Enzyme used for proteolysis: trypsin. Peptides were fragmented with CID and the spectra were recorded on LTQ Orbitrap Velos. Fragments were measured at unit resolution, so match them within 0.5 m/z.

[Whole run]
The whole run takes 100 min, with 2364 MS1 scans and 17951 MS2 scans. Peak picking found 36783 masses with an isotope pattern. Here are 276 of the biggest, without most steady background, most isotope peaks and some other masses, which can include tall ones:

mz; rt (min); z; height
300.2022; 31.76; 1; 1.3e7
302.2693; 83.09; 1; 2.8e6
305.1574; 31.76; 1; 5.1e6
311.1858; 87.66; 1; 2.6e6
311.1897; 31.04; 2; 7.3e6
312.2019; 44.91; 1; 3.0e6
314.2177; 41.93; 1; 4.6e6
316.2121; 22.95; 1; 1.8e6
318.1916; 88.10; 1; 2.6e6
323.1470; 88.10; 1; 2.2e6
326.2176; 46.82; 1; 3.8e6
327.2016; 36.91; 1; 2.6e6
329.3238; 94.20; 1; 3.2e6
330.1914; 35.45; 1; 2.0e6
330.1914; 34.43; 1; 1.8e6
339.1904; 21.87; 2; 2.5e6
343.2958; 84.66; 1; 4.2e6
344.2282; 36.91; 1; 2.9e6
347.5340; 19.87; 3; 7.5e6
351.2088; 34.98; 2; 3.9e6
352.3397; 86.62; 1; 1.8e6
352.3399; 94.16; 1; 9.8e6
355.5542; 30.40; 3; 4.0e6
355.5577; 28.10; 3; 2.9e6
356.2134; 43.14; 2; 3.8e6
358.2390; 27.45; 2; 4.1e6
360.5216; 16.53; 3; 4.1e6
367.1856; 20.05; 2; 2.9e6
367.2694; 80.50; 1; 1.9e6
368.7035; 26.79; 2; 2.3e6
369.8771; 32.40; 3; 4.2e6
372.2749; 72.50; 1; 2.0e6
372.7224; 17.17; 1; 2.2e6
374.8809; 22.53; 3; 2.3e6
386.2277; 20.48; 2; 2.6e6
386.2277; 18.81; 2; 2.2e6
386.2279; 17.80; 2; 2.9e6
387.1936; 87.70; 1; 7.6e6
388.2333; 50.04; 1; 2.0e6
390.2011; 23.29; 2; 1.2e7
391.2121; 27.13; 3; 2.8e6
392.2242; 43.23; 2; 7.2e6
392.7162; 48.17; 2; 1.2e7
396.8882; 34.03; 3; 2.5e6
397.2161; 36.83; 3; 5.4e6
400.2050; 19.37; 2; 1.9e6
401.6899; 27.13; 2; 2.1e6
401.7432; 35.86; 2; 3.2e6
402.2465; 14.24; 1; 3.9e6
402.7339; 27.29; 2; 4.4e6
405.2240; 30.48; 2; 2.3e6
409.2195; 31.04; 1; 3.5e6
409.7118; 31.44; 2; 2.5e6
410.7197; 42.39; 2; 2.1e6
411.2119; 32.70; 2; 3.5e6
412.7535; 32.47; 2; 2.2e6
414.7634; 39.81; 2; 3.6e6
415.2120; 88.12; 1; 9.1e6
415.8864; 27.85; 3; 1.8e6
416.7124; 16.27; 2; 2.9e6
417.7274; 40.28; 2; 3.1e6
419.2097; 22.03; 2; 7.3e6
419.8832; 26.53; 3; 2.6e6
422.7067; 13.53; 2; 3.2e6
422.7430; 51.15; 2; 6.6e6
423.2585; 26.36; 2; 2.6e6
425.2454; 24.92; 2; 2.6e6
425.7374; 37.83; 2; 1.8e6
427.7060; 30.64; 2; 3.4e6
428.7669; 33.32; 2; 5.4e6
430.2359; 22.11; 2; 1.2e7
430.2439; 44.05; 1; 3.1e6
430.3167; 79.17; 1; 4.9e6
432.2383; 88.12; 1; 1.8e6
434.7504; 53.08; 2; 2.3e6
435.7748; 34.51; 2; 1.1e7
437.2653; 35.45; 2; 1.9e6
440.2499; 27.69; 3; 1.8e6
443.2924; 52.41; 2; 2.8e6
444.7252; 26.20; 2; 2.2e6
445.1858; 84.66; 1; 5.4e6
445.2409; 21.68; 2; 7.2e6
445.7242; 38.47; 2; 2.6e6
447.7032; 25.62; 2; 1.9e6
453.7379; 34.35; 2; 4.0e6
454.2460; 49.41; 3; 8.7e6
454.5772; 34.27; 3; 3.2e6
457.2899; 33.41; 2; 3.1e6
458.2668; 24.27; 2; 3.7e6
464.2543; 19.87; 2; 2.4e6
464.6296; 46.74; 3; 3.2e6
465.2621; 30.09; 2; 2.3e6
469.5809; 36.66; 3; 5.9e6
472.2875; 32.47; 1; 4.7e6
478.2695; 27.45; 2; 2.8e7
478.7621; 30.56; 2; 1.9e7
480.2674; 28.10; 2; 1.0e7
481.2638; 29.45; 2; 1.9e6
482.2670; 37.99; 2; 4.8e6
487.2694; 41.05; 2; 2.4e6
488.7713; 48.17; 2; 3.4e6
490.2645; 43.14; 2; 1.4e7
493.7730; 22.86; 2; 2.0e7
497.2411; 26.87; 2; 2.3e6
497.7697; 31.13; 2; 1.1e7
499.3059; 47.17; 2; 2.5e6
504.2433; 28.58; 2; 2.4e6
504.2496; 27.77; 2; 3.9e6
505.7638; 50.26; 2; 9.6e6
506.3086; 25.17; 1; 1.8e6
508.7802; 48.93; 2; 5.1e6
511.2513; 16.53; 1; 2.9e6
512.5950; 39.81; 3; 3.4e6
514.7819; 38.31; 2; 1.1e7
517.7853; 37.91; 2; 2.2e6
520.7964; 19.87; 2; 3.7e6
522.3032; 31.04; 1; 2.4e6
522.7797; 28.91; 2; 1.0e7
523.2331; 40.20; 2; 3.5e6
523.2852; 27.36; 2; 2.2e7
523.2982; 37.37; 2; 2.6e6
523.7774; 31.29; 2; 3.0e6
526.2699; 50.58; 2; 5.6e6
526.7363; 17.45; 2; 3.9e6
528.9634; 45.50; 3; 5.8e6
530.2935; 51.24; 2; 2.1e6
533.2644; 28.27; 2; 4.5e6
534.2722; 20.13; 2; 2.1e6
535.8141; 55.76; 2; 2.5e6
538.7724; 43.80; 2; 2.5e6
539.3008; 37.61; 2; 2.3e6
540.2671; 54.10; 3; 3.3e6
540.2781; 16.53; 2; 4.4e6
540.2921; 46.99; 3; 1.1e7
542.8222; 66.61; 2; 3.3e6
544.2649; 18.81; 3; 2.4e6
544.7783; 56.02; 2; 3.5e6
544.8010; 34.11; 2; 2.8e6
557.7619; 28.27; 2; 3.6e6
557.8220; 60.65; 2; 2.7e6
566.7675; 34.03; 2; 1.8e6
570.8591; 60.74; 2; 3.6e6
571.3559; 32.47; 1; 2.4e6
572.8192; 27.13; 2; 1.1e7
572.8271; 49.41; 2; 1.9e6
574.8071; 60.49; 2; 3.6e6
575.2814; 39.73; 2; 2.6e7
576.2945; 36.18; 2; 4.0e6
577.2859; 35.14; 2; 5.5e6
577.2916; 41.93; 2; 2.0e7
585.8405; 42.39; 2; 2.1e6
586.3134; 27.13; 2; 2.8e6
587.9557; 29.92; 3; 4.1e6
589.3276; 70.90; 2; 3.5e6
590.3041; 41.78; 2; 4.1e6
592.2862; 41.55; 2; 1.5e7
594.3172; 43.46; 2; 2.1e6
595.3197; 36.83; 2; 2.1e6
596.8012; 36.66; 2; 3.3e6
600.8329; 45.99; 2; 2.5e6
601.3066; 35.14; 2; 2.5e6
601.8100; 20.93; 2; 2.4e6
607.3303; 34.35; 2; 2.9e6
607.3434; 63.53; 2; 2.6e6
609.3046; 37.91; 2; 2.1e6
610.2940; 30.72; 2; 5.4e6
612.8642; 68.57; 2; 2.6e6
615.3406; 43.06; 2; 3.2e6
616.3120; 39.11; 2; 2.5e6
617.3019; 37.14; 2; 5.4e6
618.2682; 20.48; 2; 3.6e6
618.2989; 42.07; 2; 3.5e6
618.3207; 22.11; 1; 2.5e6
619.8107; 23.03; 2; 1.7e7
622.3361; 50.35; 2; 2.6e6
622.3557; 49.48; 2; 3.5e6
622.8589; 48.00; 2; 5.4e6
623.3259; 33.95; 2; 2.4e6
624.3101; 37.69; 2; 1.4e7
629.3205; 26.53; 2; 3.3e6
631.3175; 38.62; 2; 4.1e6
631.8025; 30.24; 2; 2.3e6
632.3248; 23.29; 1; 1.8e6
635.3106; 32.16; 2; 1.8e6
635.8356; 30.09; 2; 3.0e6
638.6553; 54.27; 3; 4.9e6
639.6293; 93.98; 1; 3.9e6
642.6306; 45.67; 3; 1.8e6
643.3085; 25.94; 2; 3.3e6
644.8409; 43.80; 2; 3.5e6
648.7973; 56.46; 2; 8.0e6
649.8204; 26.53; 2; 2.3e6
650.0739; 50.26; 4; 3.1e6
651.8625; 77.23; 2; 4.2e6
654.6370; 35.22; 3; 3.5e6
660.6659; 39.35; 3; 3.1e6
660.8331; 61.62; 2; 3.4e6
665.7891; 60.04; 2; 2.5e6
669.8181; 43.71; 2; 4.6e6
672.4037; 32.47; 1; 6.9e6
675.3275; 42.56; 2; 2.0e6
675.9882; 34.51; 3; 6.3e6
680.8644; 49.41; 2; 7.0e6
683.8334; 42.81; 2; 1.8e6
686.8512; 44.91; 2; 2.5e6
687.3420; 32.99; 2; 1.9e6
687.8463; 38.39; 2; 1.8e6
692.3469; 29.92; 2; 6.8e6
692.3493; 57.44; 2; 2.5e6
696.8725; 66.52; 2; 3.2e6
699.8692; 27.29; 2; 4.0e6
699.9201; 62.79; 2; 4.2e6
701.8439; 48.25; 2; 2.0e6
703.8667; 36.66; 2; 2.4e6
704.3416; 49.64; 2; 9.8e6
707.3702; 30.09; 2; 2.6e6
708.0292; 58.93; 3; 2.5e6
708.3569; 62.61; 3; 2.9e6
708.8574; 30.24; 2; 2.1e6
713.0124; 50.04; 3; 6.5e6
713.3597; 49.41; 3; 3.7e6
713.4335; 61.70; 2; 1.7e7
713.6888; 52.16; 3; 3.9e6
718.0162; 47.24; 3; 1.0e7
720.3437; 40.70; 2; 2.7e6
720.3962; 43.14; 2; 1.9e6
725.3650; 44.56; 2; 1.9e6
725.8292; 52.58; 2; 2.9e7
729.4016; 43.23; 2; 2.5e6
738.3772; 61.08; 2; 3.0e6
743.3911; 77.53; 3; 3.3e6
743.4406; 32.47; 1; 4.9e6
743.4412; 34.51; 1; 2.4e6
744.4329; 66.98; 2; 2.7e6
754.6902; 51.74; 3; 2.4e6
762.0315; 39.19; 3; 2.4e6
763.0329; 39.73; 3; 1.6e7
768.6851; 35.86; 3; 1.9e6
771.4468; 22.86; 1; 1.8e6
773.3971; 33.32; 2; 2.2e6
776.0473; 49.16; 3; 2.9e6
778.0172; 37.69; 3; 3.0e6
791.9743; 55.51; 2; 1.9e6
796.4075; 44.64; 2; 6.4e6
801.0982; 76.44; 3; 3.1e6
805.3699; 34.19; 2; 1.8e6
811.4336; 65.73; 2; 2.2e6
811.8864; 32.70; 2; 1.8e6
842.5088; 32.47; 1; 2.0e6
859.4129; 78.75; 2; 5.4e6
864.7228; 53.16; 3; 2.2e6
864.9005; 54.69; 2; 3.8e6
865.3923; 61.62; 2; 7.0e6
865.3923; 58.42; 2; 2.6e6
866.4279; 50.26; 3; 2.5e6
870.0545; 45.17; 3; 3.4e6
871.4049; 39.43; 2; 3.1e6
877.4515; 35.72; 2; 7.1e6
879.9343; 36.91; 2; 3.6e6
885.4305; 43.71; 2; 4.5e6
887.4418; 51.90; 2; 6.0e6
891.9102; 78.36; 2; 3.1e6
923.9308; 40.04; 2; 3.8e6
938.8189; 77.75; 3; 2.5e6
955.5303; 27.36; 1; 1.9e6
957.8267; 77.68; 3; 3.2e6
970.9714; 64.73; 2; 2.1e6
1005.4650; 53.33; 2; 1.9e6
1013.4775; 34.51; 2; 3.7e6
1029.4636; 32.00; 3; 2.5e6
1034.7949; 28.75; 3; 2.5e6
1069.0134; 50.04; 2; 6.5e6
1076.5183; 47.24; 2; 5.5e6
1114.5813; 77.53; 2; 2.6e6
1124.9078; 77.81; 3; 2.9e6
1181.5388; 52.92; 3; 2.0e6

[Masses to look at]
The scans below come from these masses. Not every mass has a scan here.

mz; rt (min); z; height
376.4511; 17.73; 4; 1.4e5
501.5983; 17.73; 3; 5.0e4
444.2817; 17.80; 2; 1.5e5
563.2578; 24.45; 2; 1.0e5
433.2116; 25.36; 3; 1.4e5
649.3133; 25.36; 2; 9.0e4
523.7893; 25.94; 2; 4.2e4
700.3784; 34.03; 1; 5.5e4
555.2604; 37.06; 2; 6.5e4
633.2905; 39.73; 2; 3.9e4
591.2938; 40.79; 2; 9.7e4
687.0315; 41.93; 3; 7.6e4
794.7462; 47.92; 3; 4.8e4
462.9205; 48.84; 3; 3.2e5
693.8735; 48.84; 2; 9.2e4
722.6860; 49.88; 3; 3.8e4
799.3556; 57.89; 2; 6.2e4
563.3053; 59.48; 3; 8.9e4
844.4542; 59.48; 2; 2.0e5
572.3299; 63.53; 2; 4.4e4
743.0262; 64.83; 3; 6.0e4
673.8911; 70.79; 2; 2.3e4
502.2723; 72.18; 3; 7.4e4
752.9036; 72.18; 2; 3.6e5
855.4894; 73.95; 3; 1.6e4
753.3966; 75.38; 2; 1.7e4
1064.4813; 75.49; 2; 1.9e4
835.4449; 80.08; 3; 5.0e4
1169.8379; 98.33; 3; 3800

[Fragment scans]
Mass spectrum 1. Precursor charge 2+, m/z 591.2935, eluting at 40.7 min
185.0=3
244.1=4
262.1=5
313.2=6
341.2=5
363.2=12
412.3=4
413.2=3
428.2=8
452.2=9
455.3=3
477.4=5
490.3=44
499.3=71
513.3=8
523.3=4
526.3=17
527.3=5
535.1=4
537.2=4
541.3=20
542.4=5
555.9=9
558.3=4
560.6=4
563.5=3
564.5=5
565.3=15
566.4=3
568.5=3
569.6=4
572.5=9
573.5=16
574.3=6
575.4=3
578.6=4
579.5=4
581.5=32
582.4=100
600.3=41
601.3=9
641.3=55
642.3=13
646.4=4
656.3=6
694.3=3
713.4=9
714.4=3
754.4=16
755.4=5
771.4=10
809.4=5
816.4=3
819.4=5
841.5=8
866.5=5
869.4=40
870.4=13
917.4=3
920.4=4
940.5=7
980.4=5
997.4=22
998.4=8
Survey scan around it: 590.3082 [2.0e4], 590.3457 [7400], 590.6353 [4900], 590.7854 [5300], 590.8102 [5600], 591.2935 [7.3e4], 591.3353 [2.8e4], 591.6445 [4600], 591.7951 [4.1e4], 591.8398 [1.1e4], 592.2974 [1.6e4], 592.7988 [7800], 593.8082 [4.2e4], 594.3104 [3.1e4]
Candidate sequences:
  ALQDIDYTSR [high, 99%]
Peak labels: y2 +SR at 262.1 | y3 +T at 363.2 | y4 +Y at 526.3 | y5 +D at 641.3 | y6 +I at 754.4 | y7 +D at 869.4 | y8 +Q at 997.4 | y8^2 at 499.3 | y9^2 +L at 555.9 | b3 +ALQ at 313.2 | b4 +D at 428.2 | b5 +I at 541.3 | b6 +D at 656.3 | b7 +Y at 819.4 | b8 +T at 920.4 | y2-H2O at 244.1 | y8-NH3 at 980.4 | y8-H2O^2 at 490.3 | b5-H2O at 523.3 | a5 at 513.3 | parent-H2O^2 at 582.4 | y4 M+1 at 527.3 | b5 M+1 at 542.4 | y5 M+1 at 642.3 | y6 M+1 at 755.4 | y7 M+1 at 870.4 | y8 M+1 at 998.4

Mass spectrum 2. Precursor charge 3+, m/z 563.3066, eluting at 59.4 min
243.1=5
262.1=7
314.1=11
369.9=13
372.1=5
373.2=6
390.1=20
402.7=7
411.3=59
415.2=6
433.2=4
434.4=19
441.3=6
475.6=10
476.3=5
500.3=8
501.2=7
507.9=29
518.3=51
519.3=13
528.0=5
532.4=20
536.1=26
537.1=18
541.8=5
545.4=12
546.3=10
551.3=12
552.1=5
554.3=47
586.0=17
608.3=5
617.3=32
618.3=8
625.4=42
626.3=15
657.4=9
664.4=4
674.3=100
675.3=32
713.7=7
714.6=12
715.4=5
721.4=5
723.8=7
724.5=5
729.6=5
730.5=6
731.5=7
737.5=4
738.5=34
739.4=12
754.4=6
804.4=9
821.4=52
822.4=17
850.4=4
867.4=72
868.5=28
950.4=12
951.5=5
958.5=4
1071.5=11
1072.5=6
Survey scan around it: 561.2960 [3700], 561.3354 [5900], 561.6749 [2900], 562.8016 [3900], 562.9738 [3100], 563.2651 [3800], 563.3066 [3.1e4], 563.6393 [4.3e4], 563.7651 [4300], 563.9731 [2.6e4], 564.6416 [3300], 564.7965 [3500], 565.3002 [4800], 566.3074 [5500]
Candidate sequences:
  LQQALALEFGVQQDK [high, 99%]
Peak labels: y2 +DK at 262.1 | y3 +Q at 390.1 | y4 +Q at 518.3 | y5 +V at 617.3 | y6 +G at 674.3 | y7 +F at 821.4 | y7^2 at 411.3 | y8 +E at 950.4 | y8^2 at 475.6 | y9^2 +L at 532.4 | y13^2 at 723.8 | b4 at 441.3 | b5 +L at 554.3 | b6 +A at 625.4 | b7 +L at 738.5 | b7^2 at 369.9 | b8 +E at 867.4 | b8^2 at 434.4 | b9^2 +F at 507.9 | b10 +G at 1071.5 | b11^2 +V at 586.0 | y3-H2O at 372.1 | y3-NH3 at 373.2 | y4-H2O at 500.3 | y6-NH3 at 657.4 | b6-NH3 at 608.3 | b10^2 or b5-H2O at 536.1 | y4 M+1 at 519.3 | y5 M+1 at 618.3 | b6 M+1 at 626.3 | y6 M+1 at 675.3 | b7 M+1 at 739.4 | y7 M+1 at 822.4 | b8 M+1 at 868.5 | y8 M+1 at 951.5 | b10 M+1 at 1072.5

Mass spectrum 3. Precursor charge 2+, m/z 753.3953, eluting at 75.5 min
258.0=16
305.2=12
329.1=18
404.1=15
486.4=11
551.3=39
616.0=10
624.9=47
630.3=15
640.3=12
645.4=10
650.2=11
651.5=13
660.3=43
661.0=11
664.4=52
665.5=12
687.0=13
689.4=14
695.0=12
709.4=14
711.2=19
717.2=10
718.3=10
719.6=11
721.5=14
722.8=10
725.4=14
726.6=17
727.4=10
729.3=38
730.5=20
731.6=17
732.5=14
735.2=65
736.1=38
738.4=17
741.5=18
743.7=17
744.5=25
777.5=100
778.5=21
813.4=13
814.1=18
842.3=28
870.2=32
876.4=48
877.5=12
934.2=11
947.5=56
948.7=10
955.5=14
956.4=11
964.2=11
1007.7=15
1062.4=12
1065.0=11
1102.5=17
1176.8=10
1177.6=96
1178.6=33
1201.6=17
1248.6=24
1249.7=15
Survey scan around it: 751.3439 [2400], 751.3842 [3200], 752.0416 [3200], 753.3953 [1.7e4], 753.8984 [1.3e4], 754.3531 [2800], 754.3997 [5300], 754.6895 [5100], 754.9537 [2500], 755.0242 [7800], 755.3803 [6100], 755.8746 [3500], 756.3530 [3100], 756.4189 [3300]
Candidate sequences:
  DAAAN(+0.98)DAVILFVGTK [high, 98%]
Peak labels: y3 +GTK at 305.2 | y4 +V at 404.1 | y5 +F at 551.3 | y6 +L at 664.4 | y7 +I at 777.5 | y8 +V at 876.4 | y9 +A at 947.5 | y10 +D at 1062.4 | y11 +N(+0.98) at 1177.6 | y12 +A at 1248.6 | y12^2 at 624.9 | y13^2 +A at 660.3 | b3 +DAA at 258.0 | b4 +A at 329.1 | b7 +N(+0.98)DA at 630.3 | b8 +V at 729.3 | b9 +I at 842.3 | b10 +L at 955.5 | b11 +F at 1102.5 | b12 +V at 1201.6 | b8-H2O at 711.2 | parent-H2O^2 at 744.5 | y6 M+1 at 665.5 | b8 M+1 at 730.5 | y7 M+1 at 778.5 | y8 M+1 at 877.5 | y9 M+1 at 948.7 | b10 M+1 at 956.4 | y11 M+1 at 1178.6 | y12 M+1 at 1249.7

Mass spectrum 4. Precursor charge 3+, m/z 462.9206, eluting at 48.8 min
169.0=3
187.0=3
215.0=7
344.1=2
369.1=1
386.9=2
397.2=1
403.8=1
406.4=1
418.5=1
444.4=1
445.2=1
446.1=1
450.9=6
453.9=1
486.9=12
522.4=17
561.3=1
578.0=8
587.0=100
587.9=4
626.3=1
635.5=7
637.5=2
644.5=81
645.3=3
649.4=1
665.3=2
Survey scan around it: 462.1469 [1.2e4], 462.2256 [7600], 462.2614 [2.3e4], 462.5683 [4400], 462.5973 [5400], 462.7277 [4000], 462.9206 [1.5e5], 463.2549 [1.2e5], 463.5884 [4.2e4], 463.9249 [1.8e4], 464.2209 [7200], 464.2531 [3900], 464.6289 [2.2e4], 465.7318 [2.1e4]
Candidate sequences:
  VDEAAEALKEIAK [high, 99%]
Peak labels: y7^2 at 386.9 | y9^2 +AE at 486.9 | y10^2 +A at 522.4 | y11^2 +E at 587.0 | y12^2 +D at 644.5 | b2 +VD at 215.0 | y11-H2O^2 at 578.0 | y12-H2O^2 at 635.5 | a2 at 187.0

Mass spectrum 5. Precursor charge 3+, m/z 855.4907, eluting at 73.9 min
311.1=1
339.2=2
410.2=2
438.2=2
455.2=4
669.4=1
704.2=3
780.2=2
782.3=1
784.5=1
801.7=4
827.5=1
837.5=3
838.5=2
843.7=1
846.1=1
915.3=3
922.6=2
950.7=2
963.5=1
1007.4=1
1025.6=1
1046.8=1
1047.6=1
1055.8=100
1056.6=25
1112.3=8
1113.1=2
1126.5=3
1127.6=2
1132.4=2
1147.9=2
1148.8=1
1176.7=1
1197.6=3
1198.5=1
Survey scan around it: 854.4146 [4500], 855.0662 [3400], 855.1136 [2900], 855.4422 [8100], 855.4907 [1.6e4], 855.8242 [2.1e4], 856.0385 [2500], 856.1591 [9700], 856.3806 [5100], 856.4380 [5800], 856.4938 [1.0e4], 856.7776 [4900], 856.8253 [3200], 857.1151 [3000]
Candidate sequences:
  VGNALPLANIPVGTVIHNIELQPGK [fairly high, 90%]
Peak labels: y15^2 at 801.7 | y17^2 +NI at 915.3 | y18^2 +A at 950.7 | y20^2 +PL at 1055.8 | y20^3 at 704.2 | y21^2 +L at 1112.3 | b5 at 455.2 | b5-NH3 at 438.2

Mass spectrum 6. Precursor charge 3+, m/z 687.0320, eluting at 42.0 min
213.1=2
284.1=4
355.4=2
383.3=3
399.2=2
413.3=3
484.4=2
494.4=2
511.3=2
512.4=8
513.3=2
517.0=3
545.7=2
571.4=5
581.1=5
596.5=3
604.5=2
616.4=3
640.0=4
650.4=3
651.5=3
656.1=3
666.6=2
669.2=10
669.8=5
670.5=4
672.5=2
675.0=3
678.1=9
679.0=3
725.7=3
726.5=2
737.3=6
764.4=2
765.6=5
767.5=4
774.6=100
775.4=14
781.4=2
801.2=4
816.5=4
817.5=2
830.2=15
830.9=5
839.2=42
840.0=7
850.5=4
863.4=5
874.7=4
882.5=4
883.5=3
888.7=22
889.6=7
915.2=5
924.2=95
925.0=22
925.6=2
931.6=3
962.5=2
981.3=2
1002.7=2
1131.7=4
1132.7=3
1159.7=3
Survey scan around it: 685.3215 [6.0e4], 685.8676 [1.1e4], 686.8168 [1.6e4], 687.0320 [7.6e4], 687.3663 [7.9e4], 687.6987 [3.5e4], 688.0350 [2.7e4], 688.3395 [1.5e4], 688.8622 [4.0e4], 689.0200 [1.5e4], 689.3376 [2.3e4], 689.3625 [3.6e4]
Candidate sequences:
  VIAVEPATSPVLN(+0.98)GGQSGPHK [fairly high, 90%]
Peak labels: y8 at 767.5 | y9 +N(+0.98) at 882.5 | y12^2 +PVL at 596.5 | y13^2 +S at 640.0 | y16^2 +PAT at 774.6 | y17^2 +E at 839.2 | y19^2 +AV at 924.2 | b4 at 383.3 | b5 +E at 512.4 | b8 +PAT at 781.4 | y17-H2O^2 at 830.2 | b5-H2O at 494.4 | b9-H2O at 850.5 | y18^2 or b19^2 at 888.7 | b5 M+1 at 513.3 | y9 M+1 at 883.5

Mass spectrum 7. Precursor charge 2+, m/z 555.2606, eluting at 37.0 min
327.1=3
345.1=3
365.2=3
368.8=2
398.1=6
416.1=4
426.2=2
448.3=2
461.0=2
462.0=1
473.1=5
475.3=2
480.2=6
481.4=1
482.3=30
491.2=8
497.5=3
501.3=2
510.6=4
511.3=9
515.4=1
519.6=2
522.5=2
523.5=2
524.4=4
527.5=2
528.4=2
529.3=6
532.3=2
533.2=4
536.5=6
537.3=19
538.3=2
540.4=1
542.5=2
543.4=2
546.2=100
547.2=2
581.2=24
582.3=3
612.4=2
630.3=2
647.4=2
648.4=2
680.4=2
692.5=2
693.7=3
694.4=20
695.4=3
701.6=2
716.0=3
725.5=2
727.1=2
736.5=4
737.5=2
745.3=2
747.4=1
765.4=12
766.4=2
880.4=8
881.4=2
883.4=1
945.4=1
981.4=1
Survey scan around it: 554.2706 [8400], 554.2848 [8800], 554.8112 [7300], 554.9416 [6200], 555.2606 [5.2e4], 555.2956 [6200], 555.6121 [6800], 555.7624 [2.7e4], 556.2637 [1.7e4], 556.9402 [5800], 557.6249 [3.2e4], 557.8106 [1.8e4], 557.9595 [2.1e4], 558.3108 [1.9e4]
Candidate sequences:
  AGTDAITDSMK [high, 99%]
Peak labels: y3 +SMK at 365.2 | y4 +D at 480.2 | y5 +T at 581.2 | y6 +I at 694.4 | y7 +A at 765.4 | y8 +D at 880.4 | y9^2 +T at 491.2 | b4 at 345.1 | b5 +A at 416.1 | b6 +I at 529.3 | b7 +T at 630.3 | b8 +D at 745.3 | y9-H2O^2 at 482.3 | b4-H2O at 327.1 | b5-H2O at 398.1 | b6-H2O at 511.3 | parent-H2O^2 at 546.2 | y5 M+1 at 582.3 | y6 M+1 at 695.4 | y7 M+1 at 766.4 | y8 M+1 at 881.4

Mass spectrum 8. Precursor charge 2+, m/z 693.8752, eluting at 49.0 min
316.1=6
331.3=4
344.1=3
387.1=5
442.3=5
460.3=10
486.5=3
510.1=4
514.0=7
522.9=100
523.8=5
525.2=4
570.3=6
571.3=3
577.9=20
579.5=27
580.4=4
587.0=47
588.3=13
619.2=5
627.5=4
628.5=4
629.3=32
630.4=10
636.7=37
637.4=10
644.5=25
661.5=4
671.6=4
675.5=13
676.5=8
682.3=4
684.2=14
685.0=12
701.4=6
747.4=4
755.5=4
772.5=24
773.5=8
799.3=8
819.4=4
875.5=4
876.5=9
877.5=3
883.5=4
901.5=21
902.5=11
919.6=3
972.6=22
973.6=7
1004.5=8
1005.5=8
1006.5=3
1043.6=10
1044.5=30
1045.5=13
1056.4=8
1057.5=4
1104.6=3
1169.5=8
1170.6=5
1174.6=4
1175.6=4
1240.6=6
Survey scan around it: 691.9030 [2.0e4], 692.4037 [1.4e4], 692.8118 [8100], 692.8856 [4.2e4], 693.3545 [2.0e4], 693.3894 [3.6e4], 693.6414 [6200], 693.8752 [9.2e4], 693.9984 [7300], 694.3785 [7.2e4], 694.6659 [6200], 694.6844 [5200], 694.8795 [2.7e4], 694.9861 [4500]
Candidate sequences:
  VDEAAEALKEIAK [high, 99%]
Peak labels: y3 +IAK at 331.3 | y4 +E at 460.3 | y5 +K at 588.3 | y6 +L at 701.4 | y7 +A at 772.5 | y8 +E at 901.5 | y9 +A at 972.6 | y10 +A at 1043.6 | y11^2 +E at 587.0 | y12^2 +D at 644.5 | b3 +VDE at 344.1 | b8 at 799.3 | b10 +KE at 1056.4 | b11 +I at 1169.5 | b12 +A at 1240.6 | y5-H2O at 570.3 | y7-NH3 at 755.5 | y8-H2O at 883.5 | y11-H2O^2 at 577.9 | a3 at 316.1 | a4 at 387.1 | y7 M+1 at 773.5 | y8 M+1 at 902.5 | y9 M+1 at 973.6 | b10 M+1 at 1057.5 | b11 M+1 at 1170.6

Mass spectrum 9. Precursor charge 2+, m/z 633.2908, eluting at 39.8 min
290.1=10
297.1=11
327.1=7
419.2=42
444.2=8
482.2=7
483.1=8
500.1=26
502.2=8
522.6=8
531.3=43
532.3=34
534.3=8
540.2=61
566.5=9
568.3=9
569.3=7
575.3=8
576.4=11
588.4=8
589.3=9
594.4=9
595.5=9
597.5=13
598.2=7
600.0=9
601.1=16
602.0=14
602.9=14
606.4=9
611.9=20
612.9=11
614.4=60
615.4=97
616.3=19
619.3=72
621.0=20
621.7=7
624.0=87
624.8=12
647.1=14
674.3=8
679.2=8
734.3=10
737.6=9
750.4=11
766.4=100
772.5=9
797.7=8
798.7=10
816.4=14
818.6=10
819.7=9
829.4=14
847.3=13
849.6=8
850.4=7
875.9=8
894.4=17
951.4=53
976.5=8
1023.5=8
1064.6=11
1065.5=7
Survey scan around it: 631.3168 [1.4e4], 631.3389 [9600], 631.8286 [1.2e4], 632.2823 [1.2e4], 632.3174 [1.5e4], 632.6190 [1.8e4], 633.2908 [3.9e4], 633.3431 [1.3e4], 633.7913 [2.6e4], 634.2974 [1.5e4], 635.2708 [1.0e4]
Candidate sequences:
  ADQGQFSIEDR [high, 99%]
Peak labels: y2 +DR at 290.1 | y3 +E at 419.2 | y5 +SI at 619.3 | y6 +F at 766.4 | y7 +Q at 894.4 | y8 +G at 951.4 | y9^2 +Q at 540.2 | y10^2 +D at 598.2 | b5 at 500.1 | b7 +FS at 734.3 | b8 +I at 847.3 | b9 +E at 976.5 | b3-H2O at 297.1 | b5-H2O at 482.2 | b5-NH3 at 483.1 | b8-H2O at 829.4 | parent-H2O^2 at 624.0

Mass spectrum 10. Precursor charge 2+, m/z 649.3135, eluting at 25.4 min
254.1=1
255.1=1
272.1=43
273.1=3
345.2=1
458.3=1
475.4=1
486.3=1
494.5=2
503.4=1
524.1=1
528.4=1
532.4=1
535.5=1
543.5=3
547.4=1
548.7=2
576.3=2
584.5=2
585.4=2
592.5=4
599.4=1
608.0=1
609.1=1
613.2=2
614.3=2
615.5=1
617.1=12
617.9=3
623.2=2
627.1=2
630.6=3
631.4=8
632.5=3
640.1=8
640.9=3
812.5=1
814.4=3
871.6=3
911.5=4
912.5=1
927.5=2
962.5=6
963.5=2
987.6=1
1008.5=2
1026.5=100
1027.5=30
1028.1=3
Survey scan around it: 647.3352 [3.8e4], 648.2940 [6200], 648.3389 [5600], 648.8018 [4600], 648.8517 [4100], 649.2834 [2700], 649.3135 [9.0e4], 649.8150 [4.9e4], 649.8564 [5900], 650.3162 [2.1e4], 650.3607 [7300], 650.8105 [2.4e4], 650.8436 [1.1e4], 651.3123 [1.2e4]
Candidate sequences:
  VIGEM(+15.99)EHVDPR [high, 99%]
Peak labels: y2 +PR at 272.1 | y5 +HVD at 623.2 | y9^2 at 543.5 | b8 at 911.5 | b9 +D at 1026.5 | b8 M+1 at 912.5 | b9 M+1 at 1027.5

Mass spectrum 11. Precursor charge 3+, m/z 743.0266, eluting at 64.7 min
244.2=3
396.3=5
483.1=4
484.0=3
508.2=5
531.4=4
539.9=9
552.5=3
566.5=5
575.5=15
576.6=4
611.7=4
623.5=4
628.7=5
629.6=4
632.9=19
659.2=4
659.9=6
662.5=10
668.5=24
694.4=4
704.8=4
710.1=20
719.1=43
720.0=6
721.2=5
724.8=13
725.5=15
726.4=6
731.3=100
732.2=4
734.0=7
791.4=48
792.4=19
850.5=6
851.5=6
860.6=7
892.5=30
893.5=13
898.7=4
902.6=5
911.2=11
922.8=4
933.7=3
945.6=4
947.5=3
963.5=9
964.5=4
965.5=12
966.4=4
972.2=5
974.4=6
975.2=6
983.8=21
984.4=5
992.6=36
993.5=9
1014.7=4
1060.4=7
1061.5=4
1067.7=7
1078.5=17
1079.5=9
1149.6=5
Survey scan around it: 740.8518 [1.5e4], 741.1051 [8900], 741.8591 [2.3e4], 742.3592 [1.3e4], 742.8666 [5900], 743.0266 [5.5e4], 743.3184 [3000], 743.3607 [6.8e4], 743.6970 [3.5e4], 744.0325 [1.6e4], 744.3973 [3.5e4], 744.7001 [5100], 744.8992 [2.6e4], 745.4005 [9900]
Candidate sequences:
  EHVQGDAIDLADATPWTYPK [high, 99%]
Peak labels: y2 +PK at 244.2 | y4 +TY at 508.2 | y5 +W at 694.4 | y6 +P at 791.4 | y7 +T at 892.5 | y8 +A at 963.5 | b8 at 850.5 | b9 +D at 965.5 | b12^2 +LAD at 632.9 | b13^2 +A at 668.5 | b14^2 +T at 719.1 | b16^2 +PW at 860.6 | b17^2 +T at 911.2 | b18^2 +Y at 992.6 | b9-H2O at 947.5 | b14-H2O^2 at 710.1 | b10^2 or y9^2 at 539.9 | y10^2 or b11^2 at 575.5 | b18-H2O^2 or b18-NH3^2 at 983.8 | y9 or b10 at 1078.5 | y6 M+1 at 792.4 | y7 M+1 at 893.5 | y8 M+1 at 964.5 | b9 M+1 at 966.4

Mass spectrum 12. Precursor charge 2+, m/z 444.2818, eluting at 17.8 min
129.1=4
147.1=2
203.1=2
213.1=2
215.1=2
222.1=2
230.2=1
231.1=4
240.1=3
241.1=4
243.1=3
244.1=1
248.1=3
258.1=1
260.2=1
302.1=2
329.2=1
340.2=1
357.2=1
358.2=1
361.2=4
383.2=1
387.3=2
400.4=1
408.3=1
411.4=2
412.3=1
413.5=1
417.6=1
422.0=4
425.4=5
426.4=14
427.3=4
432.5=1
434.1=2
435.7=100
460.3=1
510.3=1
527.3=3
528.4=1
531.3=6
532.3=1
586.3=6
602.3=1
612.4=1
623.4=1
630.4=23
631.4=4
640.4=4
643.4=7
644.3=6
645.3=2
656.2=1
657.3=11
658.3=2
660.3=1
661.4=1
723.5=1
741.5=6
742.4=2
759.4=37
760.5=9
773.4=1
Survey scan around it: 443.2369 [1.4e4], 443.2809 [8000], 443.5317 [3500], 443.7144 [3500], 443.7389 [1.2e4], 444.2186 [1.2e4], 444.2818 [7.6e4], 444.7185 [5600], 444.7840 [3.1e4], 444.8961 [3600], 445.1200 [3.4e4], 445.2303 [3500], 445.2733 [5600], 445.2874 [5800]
Candidate sequences:
  KEVAVLTK [high, 99%]
Peak labels: y2 +TK at 248.1 | y3 +L at 361.2 | y5 +AV at 531.3 | y6 +V at 630.4 | y7 +E at 759.4 | b5 at 527.3 | b6 +L at 640.4 | y1-H2O at 129.1 | y2-NH3 at 231.1 | b2-H2O at 240.1 | b2-NH3 at 241.1 | parent-H2O^2 at 435.7 | b5 M+1 at 528.4 | y5 M+1 at 532.3 | y6 M+1 at 631.4 | y7 M+1 at 760.5

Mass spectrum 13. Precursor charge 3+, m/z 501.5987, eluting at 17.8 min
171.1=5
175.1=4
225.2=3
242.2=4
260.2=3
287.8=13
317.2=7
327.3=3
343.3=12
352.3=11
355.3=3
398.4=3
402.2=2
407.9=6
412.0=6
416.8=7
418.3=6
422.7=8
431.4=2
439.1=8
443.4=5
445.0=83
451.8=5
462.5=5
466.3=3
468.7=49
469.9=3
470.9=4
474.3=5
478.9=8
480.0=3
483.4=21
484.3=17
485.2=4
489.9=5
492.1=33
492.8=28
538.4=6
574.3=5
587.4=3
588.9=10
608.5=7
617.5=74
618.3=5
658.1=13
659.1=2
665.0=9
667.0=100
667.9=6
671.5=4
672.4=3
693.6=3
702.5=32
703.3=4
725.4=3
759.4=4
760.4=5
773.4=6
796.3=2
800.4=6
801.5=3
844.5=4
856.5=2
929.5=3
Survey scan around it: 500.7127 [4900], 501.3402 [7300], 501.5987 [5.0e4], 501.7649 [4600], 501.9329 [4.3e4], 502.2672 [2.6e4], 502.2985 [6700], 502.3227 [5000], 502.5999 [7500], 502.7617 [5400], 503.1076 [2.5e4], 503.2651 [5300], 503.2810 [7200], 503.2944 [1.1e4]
Candidate sequences:
  VAVGTEN(+0.98)KEGVKDR [fairly high, 95%]
Peak labels: y1 +R at 175.1 | y3 +KD at 418.3 | y5 +GV at 574.3 | y5^2 at 287.8 | y6^2 +E at 352.3 | y9^2 +EN(+0.98)K at 538.4 | y10^2 +T at 588.9 | y11^2 +G at 617.5 | y12^2 +V at 667.0 | y12^3 at 445.0 | y13^2 +A at 702.5 | y13^3 at 468.7 | b2 +VA at 171.1 | b4 +VG at 327.3 | b8 at 800.4 | b9 +E at 929.5 | b13^2 at 665.0 | y12-H2O^2 at 658.1 | y12-H2O^3 at 439.1 | a3 at 242.2 | b8 M+1 at 801.5

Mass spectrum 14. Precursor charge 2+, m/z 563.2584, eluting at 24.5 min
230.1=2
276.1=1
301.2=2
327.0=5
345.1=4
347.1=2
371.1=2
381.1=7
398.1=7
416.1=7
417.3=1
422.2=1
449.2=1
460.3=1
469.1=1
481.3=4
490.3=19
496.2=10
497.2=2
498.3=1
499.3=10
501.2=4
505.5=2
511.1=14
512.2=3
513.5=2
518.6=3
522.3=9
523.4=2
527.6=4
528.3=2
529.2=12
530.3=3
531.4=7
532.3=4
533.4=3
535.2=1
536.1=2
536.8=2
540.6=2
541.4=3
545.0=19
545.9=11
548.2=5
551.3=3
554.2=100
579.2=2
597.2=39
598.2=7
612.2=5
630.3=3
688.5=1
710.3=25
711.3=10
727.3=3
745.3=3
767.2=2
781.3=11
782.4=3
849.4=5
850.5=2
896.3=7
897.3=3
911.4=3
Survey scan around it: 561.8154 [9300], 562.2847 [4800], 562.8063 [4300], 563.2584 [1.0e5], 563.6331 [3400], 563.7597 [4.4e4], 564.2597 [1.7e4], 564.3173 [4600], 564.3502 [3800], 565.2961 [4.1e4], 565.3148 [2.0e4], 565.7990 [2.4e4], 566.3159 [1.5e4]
Against scan 7, this peptide measures about 16.00 Da heavier. Recurring here: scan 7's b4, b5, b6, b7 and b8. Moved by the same mass: that scan's y3 to 381.1, y4 to 496.2, y5 to 597.2, y6 to 710.3, y7 to 781.3.
Candidate sequences:
  AGTDAITDSM(+15.99)K [high, 99%]
Peak labels: y3 +SM(+15.99)K at 381.1 | y4 +D at 496.2 | y5 +T at 597.2 | y6 +I at 710.3 | y7 +A at 781.3 | y8 +D at 896.3 | y9^2 +T at 499.3 | b4 at 345.1 | b5 +A at 416.1 | b6 +I at 529.2 | b7 +T at 630.3 | b8 +D at 745.3 | y9-H2O^2 at 490.3 | b4-H2O at 327.0 | b5-H2O at 398.1 | b6-H2O at 511.1 | b7-H2O at 612.2 | b8-H2O at 727.3 | a6 at 501.2 | parent-H2O^2 at 554.2 | b5 M+1 at 417.3 | y4 M+1 at 497.2 | b6-H2O M+1 at 512.2 | b6 M+1 at 530.3 | y5 M+1 at 598.2 | y6 M+1 at 711.3 | y7 M+1 at 782.4 | y8 M+1 at 897.3

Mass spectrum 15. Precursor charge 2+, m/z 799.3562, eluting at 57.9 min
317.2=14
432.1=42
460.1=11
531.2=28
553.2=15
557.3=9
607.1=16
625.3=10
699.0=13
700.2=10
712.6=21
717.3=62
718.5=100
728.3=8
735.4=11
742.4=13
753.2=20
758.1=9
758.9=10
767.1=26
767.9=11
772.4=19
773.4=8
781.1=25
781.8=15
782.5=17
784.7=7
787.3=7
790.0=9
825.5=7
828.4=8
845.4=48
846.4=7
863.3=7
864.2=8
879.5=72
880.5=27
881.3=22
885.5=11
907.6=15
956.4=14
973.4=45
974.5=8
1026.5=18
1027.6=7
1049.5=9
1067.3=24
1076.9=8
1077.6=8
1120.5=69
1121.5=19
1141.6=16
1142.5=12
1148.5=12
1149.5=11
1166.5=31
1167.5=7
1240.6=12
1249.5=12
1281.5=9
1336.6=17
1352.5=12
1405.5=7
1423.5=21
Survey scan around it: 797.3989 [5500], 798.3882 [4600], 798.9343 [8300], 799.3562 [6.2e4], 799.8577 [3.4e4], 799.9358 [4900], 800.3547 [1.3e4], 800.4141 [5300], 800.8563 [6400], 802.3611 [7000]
Candidate sequences:
  GGM(+15.99)SEFQQWVDAAR [high, 99%]
Peak labels: y3 +AAR at 317.2 | y4 +D at 432.1 | y5 +V at 531.2 | y6 +W at 717.3 | y7 +Q at 845.4 | y8 +Q at 973.4 | y9 +F at 1120.5 | y10 +E at 1249.5 | y11 +S at 1336.6 | y12^2 +M(+15.99) at 742.4 | b7 at 753.2 | b8 +Q at 881.3 | b9 +W at 1067.3 | b10 +V at 1166.5 | b11 +D at 1281.5 | b12 +A at 1352.5 | b13 +A at 1423.5 | y7-NH3 at 828.4 | b5-H2O at 460.1 | b6-H2O at 607.1 | b8-H2O at 863.3 | b8-NH3 at 864.2 | b10-H2O at 1148.5 | b13-H2O at 1405.5 | b6 or y10^2 at 625.3 | y7 M+1 at 846.4 | y8 M+1 at 974.5 | y9 M+1 at 1121.5 | b10-H2O M+1 at 1149.5 | b10 M+1 at 1167.5

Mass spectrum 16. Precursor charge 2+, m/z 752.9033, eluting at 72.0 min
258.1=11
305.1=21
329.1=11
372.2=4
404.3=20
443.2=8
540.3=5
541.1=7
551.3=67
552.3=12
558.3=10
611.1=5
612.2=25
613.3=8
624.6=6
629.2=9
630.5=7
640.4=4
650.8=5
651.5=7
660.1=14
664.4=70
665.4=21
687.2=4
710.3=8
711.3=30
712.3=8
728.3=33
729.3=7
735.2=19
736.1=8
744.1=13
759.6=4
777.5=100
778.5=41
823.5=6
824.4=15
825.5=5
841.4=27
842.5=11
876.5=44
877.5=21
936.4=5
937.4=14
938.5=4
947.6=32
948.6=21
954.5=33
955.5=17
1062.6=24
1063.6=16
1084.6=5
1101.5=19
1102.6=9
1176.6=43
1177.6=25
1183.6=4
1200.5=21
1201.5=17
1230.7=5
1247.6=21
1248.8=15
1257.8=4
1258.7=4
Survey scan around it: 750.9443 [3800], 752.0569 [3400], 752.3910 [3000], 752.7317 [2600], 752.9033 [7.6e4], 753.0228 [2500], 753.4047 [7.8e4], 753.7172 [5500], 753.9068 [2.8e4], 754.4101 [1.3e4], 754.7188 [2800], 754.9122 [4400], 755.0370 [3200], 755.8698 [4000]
Relative to scan 3, the neutral mass is about 0.98 Da lighter. Recurring here: scan 3's y5, y6, y7, y8, y9, y10, y12^2 and y13^2.
Candidate sequences:
  DAAANDAVILFVGTK [high, 99%]
Peak labels: y3 +GTK at 305.1 | y4 +V at 404.3 | y5 +F at 551.3 | y6 +L at 664.4 | y7 +I at 777.5 | y8 +V at 876.5 | y9 +A at 947.6 | y10 +D at 1062.6 | y11 +N at 1176.6 | y12 +A at 1247.6 | y12^2 at 624.6 | y13^2 +A at 660.1 | b3 +DAA at 258.1 | b4 +A at 329.1 | b5 +N at 443.2 | b6 +D at 558.3 | b7 +A at 629.2 | b8 +V at 728.3 | b9 +I at 841.4 | b10 +L at 954.5 | b11 +F at 1101.5 | b12 +V at 1200.5 | b13 +G at 1257.8 | y7-H2O at 759.6 | y12-NH3 at 1230.7 | y13-H2O^2 at 650.8 | b6-H2O at 540.3 | b6-NH3 at 541.1 | b7-H2O at 611.1 | b7-NH3 at 612.2 | b8-H2O at 710.3 | b8-NH3 at 711.3 | b9-NH3 at 824.4 | b10-H2O at 936.4 | b10-NH3 at 937.4 | b11-NH3 at 1084.6 | b12-NH3 at 1183.6 | parent-H2O^2 at 744.1 | y5 M+1 at 552.3 | b7-NH3 M+1 at 613.3 | y6 M+1 at 665.4 | b8-NH3 M+1 at 712.3 | b8 M+1 at 729.3 | y7 M+1 at 778.5 | b9-NH3 M+1 at 825.5 | b9 M+1 at 842.5 | y8 M+1 at 877.5 | b10-NH3 M+1 at 938.5 | y9 M+1 at 948.6 | b10 M+1 at 955.5 | y10 M+1 at 1063.6 | b11 M+1 at 1102.6 | y11 M+1 at 1177.6 | b12 M+1 at 1201.5 | y12 M+1 at 1248.8 | b13 M+1 at 1258.7

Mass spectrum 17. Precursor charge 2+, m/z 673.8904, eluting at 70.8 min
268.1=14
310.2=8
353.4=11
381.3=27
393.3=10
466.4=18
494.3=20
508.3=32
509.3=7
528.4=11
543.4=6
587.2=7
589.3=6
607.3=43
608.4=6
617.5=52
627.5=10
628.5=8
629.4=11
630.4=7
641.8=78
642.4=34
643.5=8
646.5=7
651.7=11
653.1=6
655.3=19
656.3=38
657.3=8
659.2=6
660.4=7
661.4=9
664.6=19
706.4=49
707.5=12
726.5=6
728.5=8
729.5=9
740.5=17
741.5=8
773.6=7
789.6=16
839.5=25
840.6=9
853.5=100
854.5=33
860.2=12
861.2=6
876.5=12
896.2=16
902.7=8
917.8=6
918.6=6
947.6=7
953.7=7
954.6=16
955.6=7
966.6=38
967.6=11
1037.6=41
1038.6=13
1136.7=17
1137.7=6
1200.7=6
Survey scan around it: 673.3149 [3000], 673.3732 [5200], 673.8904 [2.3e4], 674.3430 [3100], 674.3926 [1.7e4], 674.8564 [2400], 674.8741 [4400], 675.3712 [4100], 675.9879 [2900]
Candidate sequences:
  LPVALFVVDVM(+15.99)K [high, 99%]
Peak labels: y3 +VM(+15.99)K at 393.3 | y4 +D at 508.3 | y5 +V at 607.3 | y6 +V at 706.4 | y7 +F at 853.5 | y8 +L at 966.6 | y9 +A at 1037.6 | y10 +V at 1136.7 | y11^2 +P at 617.5 | b3 +LPV at 310.2 | b4 +A at 381.3 | b5 +L at 494.3 | b7 +FV at 740.5 | b8 +V at 839.5 | b9 +D at 954.6 | b11 +VM(+15.99) at 1200.7 | y5-H2O at 589.3 | a4 at 353.4 | a5 at 466.4 | y4 M+1 at 509.3 | y5 M+1 at 608.4 | y6 M+1 at 707.5 | b7 M+1 at 741.5 | b8 M+1 at 840.6 | y7 M+1 at 854.5 | b9 M+1 at 955.6 | y8 M+1 at 967.6 | y9 M+1 at 1038.6 | y10 M+1 at 1137.7

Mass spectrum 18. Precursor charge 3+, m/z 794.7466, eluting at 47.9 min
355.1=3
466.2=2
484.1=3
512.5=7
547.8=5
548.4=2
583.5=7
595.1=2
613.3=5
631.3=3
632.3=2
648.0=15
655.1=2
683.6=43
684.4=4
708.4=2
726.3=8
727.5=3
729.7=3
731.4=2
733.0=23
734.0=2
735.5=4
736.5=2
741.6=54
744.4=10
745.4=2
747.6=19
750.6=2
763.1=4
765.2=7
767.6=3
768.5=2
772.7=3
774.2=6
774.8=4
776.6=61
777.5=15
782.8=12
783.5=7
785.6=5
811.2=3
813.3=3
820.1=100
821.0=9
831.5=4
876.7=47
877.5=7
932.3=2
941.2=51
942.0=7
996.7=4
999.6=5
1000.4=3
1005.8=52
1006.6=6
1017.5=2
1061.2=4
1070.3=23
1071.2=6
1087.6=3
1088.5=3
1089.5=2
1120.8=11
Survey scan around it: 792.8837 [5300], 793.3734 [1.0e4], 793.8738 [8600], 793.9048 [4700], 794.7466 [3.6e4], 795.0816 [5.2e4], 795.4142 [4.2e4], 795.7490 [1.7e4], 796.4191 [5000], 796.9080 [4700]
Candidate sequences:
  AATEEELSSVAEAAPVTAQRPVR [high, 99%]
Peak labels: y11^2 at 583.5 | y12^2 +E at 648.0 | y13^2 +A at 683.6 | y14^2 +V at 733.0 | y15^2 +S at 776.6 | y16^2 +S at 820.1 | y17^2 +L at 876.7 | y18^2 +E at 941.2 | y19^2 +E at 1005.8 | y20^2 +E at 1070.3 | y21^2 +T at 1120.8 | y21^3 at 747.6 | b6 at 631.3 | b7 +L at 744.4 | b8 +S at 831.5 | b10 +SV at 1017.5 | b4-H2O at 355.1 | b6-H2O at 613.3 | b8-H2O at 813.3 | y6 or b7-H2O at 726.3 | b7 M+1 at 745.4

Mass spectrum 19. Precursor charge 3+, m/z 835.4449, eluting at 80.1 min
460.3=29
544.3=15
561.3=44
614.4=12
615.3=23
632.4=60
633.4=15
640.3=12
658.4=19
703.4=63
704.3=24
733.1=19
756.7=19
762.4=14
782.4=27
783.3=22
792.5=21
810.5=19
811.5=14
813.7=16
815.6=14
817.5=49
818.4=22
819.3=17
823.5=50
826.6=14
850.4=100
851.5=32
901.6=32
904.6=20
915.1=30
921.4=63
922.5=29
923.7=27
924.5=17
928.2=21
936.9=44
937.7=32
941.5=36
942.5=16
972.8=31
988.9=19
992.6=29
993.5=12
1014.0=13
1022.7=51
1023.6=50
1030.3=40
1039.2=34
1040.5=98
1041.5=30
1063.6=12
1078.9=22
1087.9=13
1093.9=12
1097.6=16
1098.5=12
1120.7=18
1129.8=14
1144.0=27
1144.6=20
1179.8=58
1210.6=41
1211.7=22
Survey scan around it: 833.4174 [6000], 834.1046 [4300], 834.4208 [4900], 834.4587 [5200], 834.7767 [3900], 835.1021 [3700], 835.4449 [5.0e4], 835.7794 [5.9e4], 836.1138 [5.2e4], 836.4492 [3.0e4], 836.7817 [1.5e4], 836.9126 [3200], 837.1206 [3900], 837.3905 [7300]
Candidate sequences:
  DLAQTEGLLVGISSGAAAFAATEIAK [medium, 75%]
  DLAQTEGILVGISSGAAAFAATEIAK [very low, 20%]
I/L variants: identical fragment masses.
Peak labels, taking the likeliest candidate: y4 at 460.3 | y5 +T at 561.3 | y6 +A at 632.4 | y7 +A at 703.4 | y8 +F at 850.4 | y9 +A at 921.4 | y10 +A at 992.6 | y11 +A at 1063.6 | y12 +G at 1120.7 | y16^2 at 733.1 | y17^2 +V at 782.4 | y22^2 at 1039.2 | b6 at 658.4 | b9 +GLL at 941.5 | b10 +V at 1040.5 | b11 +G at 1097.6 | b12 +I at 1210.6 | b17^2 at 792.5 | b19^2 +AF at 901.6 | b20^2 +A at 936.9 | b21^2 +A at 972.8 | b23^2 +TE at 1087.9 | b25^2 +IA at 1179.8 | y5-NH3 at 544.3 | y6-H2O at 614.4 | y6-NH3 at 615.3 | b20-H2O^2 at 928.2 | b22-H2O^2 at 1014.0 | b6-H2O or b13-H2O^2 at 640.3 | b9-NH3 or y20^2 at 924.5 | y6 M+1 at 633.4 | y8 M+1 at 851.5 | y9 M+1 at 922.5 | b9 M+1 at 942.5 | y10 M+1 at 993.5 | b10 M+1 at 1041.5 | b11 M+1 at 1098.5 | b12 M+1 at 1211.7

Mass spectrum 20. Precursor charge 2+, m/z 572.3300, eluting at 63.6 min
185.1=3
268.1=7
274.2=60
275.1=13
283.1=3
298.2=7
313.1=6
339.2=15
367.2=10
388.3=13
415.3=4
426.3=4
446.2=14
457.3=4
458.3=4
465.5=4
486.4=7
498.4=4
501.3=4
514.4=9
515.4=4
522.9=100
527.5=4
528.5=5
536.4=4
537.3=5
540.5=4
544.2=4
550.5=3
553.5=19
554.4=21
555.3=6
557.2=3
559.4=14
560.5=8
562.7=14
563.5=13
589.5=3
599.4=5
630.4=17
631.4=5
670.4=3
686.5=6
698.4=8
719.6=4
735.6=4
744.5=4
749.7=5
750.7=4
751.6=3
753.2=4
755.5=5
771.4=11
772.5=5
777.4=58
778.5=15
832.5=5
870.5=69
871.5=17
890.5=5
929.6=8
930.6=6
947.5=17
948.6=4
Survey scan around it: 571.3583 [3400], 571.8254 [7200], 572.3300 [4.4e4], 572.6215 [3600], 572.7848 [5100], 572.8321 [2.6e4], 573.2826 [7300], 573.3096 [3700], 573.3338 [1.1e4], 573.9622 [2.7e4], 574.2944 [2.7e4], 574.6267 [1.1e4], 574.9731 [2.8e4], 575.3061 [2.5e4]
Candidate sequences:
  VPGIFALGDVR [low, 50%]
  VPGIFAIGDVR [low, 50%]
I/L variants: identical fragment masses.
Peak labels, taking the likeliest candidate: y2 +VR at 274.2 | y4 +GD at 446.2 | y5 +L at 559.4 | y6 +A at 630.4 | y7 +F at 777.4 | y8 +I at 890.5 | y9 +G at 947.5 | y10^2 +P at 522.9 | b4 at 367.2 | b7 +FAL at 698.4 | b8 +G at 755.5 | b9 +D at 870.5 | y9-H2O at 929.6 | a4 at 339.2 | a5 at 486.4 | a7 at 670.4 | y6 M+1 at 631.4 | y7 M+1 at 778.5 | b9 M+1 at 871.5 | y9 M+1 at 948.6

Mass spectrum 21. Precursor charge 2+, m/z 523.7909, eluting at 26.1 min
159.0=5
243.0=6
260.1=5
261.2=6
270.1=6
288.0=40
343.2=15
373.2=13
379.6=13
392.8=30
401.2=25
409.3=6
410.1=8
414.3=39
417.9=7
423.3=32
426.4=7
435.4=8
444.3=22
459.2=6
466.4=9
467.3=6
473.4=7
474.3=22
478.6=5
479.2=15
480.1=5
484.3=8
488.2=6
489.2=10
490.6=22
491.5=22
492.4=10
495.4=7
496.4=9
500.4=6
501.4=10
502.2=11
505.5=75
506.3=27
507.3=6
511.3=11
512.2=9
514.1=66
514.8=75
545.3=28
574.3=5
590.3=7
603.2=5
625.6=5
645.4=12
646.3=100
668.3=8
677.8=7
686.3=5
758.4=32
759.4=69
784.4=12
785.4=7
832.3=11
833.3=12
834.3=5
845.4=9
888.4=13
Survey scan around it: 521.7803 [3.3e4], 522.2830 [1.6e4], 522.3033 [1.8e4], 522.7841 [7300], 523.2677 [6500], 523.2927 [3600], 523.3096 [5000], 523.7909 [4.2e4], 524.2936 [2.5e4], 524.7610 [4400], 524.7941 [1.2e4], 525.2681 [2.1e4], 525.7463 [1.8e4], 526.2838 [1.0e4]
Candidate sequences:
  TGEITTTPVK [high, 99%]
Peak labels: y3 +PVK at 343.2 | y4 +T at 444.3 | y5 +T at 545.3 | y6 +T at 646.3 | y7 +I at 759.4 | y8 +E at 888.4 | y9^2 +G at 473.4 | b2 +TG at 159.0 | b3 +E at 288.0 | b4 +I at 401.2 | b5 +T at 502.2 | b6 +T at 603.2 | b3-H2O at 270.1 | b5-H2O at 484.3 | b7-H2O at 686.3 | a3 at 260.1 | a4 at 373.2 | parent-H2O^2 at 514.8

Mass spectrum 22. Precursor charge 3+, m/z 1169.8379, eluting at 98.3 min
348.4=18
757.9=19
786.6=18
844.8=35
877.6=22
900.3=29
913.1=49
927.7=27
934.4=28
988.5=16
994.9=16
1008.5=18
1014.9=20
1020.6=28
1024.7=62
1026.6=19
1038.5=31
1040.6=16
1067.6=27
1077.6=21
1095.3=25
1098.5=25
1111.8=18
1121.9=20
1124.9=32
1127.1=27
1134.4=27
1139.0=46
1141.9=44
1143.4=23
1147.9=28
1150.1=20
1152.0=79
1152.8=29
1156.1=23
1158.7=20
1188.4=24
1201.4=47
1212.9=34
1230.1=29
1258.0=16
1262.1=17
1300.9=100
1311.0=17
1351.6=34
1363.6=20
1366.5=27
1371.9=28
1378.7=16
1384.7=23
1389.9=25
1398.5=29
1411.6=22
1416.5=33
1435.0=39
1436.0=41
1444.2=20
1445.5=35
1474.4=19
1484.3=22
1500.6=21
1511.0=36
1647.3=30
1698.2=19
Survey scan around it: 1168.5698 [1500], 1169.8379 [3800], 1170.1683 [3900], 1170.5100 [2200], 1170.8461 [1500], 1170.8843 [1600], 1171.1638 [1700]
Candidate sequences: unidentified

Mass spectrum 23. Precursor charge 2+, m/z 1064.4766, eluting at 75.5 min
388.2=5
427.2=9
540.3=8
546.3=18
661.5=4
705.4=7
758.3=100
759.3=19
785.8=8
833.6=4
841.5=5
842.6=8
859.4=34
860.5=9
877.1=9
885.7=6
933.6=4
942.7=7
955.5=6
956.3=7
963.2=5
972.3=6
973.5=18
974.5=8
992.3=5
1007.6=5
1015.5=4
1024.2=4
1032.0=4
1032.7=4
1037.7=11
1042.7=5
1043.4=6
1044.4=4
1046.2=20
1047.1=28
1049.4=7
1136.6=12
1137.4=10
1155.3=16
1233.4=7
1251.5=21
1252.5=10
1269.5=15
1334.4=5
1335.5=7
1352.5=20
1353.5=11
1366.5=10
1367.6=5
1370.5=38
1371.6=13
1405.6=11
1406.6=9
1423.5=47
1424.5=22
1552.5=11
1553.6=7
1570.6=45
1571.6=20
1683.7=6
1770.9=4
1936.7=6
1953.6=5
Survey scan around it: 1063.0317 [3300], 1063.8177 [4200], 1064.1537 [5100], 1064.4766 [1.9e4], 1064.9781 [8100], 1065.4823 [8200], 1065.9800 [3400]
Candidate sequences:
  DELSIFGDDYNTPDGTNVR [high, 99%]
Peak labels: y3 +NVR at 388.2 | y5 +GT at 546.3 | y7 +PD at 758.3 | y8 +T at 859.4 | y9 +N at 973.5 | y10 +Y at 1136.6 | y11 +D at 1251.5 | y12 +D at 1366.5 | y13 +G at 1423.5 | y14 +F at 1570.6 | y14^2 at 785.8 | y15 +I at 1683.7 | y15^2 at 842.6 | y17^2 +LS at 942.7 | b6 at 705.4 | b9 +GDD at 992.3 | b10 +Y at 1155.3 | b11 +N at 1269.5 | b12 +T at 1370.5 | y8-H2O at 841.5 | y9-H2O at 955.5 | y9-NH3 at 956.3 | y11-H2O at 1233.4 | y13-H2O at 1405.6 | y14-H2O at 1552.5 | y16-H2O^2 at 877.1 | b4-H2O at 427.2 | b5-H2O at 540.3 | b12-H2O at 1352.5 | b18-NH3 at 1936.7 | y7 M+1 at 759.3 | y8 M+1 at 860.5 | y9 M+1 at 974.5 | y12 M+1 at 1367.6 | b12 M+1 at 1371.6 | y13 M+1 at 1424.5 | y14 M+1 at 1571.6

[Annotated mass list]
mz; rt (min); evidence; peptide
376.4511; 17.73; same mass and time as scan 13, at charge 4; VAVGTEN(+0.98)KEGVKDR
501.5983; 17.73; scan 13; VAVGTEN(+0.98)KEGVKDR
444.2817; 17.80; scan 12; KEVAVLTK
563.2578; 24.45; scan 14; AGTDAITDSM(+15.99)K
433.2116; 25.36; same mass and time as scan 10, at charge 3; VIGEM(+15.99)EHVDPR
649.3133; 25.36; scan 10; VIGEM(+15.99)EHVDPR
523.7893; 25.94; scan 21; TGEITTTPVK
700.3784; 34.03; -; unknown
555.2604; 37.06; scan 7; AGTDAITDSMK
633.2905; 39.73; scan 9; ADQGQFSIEDR
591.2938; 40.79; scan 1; ALQDIDYTSR
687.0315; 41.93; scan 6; VIAVEPATSPVLN(+0.98)GGQSGPHK
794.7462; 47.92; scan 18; AATEEELSSVAEAAPVTAQRPVR
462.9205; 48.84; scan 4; VDEAAEALKEIAK
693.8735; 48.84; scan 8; VDEAAEALKEIAK
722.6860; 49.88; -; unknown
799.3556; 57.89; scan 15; GGM(+15.99)SEFQQWVDAAR
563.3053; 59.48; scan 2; LQQALALEFGVQQDK
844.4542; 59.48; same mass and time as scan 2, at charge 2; LQQALALEFGVQQDK
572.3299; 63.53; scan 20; VPGIFALGDVR (I or L uncertain)
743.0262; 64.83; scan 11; EHVQGDAIDLADATPWTYPK
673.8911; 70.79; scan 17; LPVALFVVDVM(+15.99)K
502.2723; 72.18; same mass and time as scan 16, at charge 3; DAAANDAVILFVGTK
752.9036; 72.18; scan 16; DAAANDAVILFVGTK
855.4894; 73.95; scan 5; VGNALPLANIPVGTVIHNIELQPGK
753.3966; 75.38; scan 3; DAAAN(+0.98)DAVILFVGTK
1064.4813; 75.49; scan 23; DELSIFGDDYNTPDGTNVR
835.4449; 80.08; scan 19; DLAQTEGLLVGISSGAAAFAATEIAK (I or L uncertain)
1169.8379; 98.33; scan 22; unknown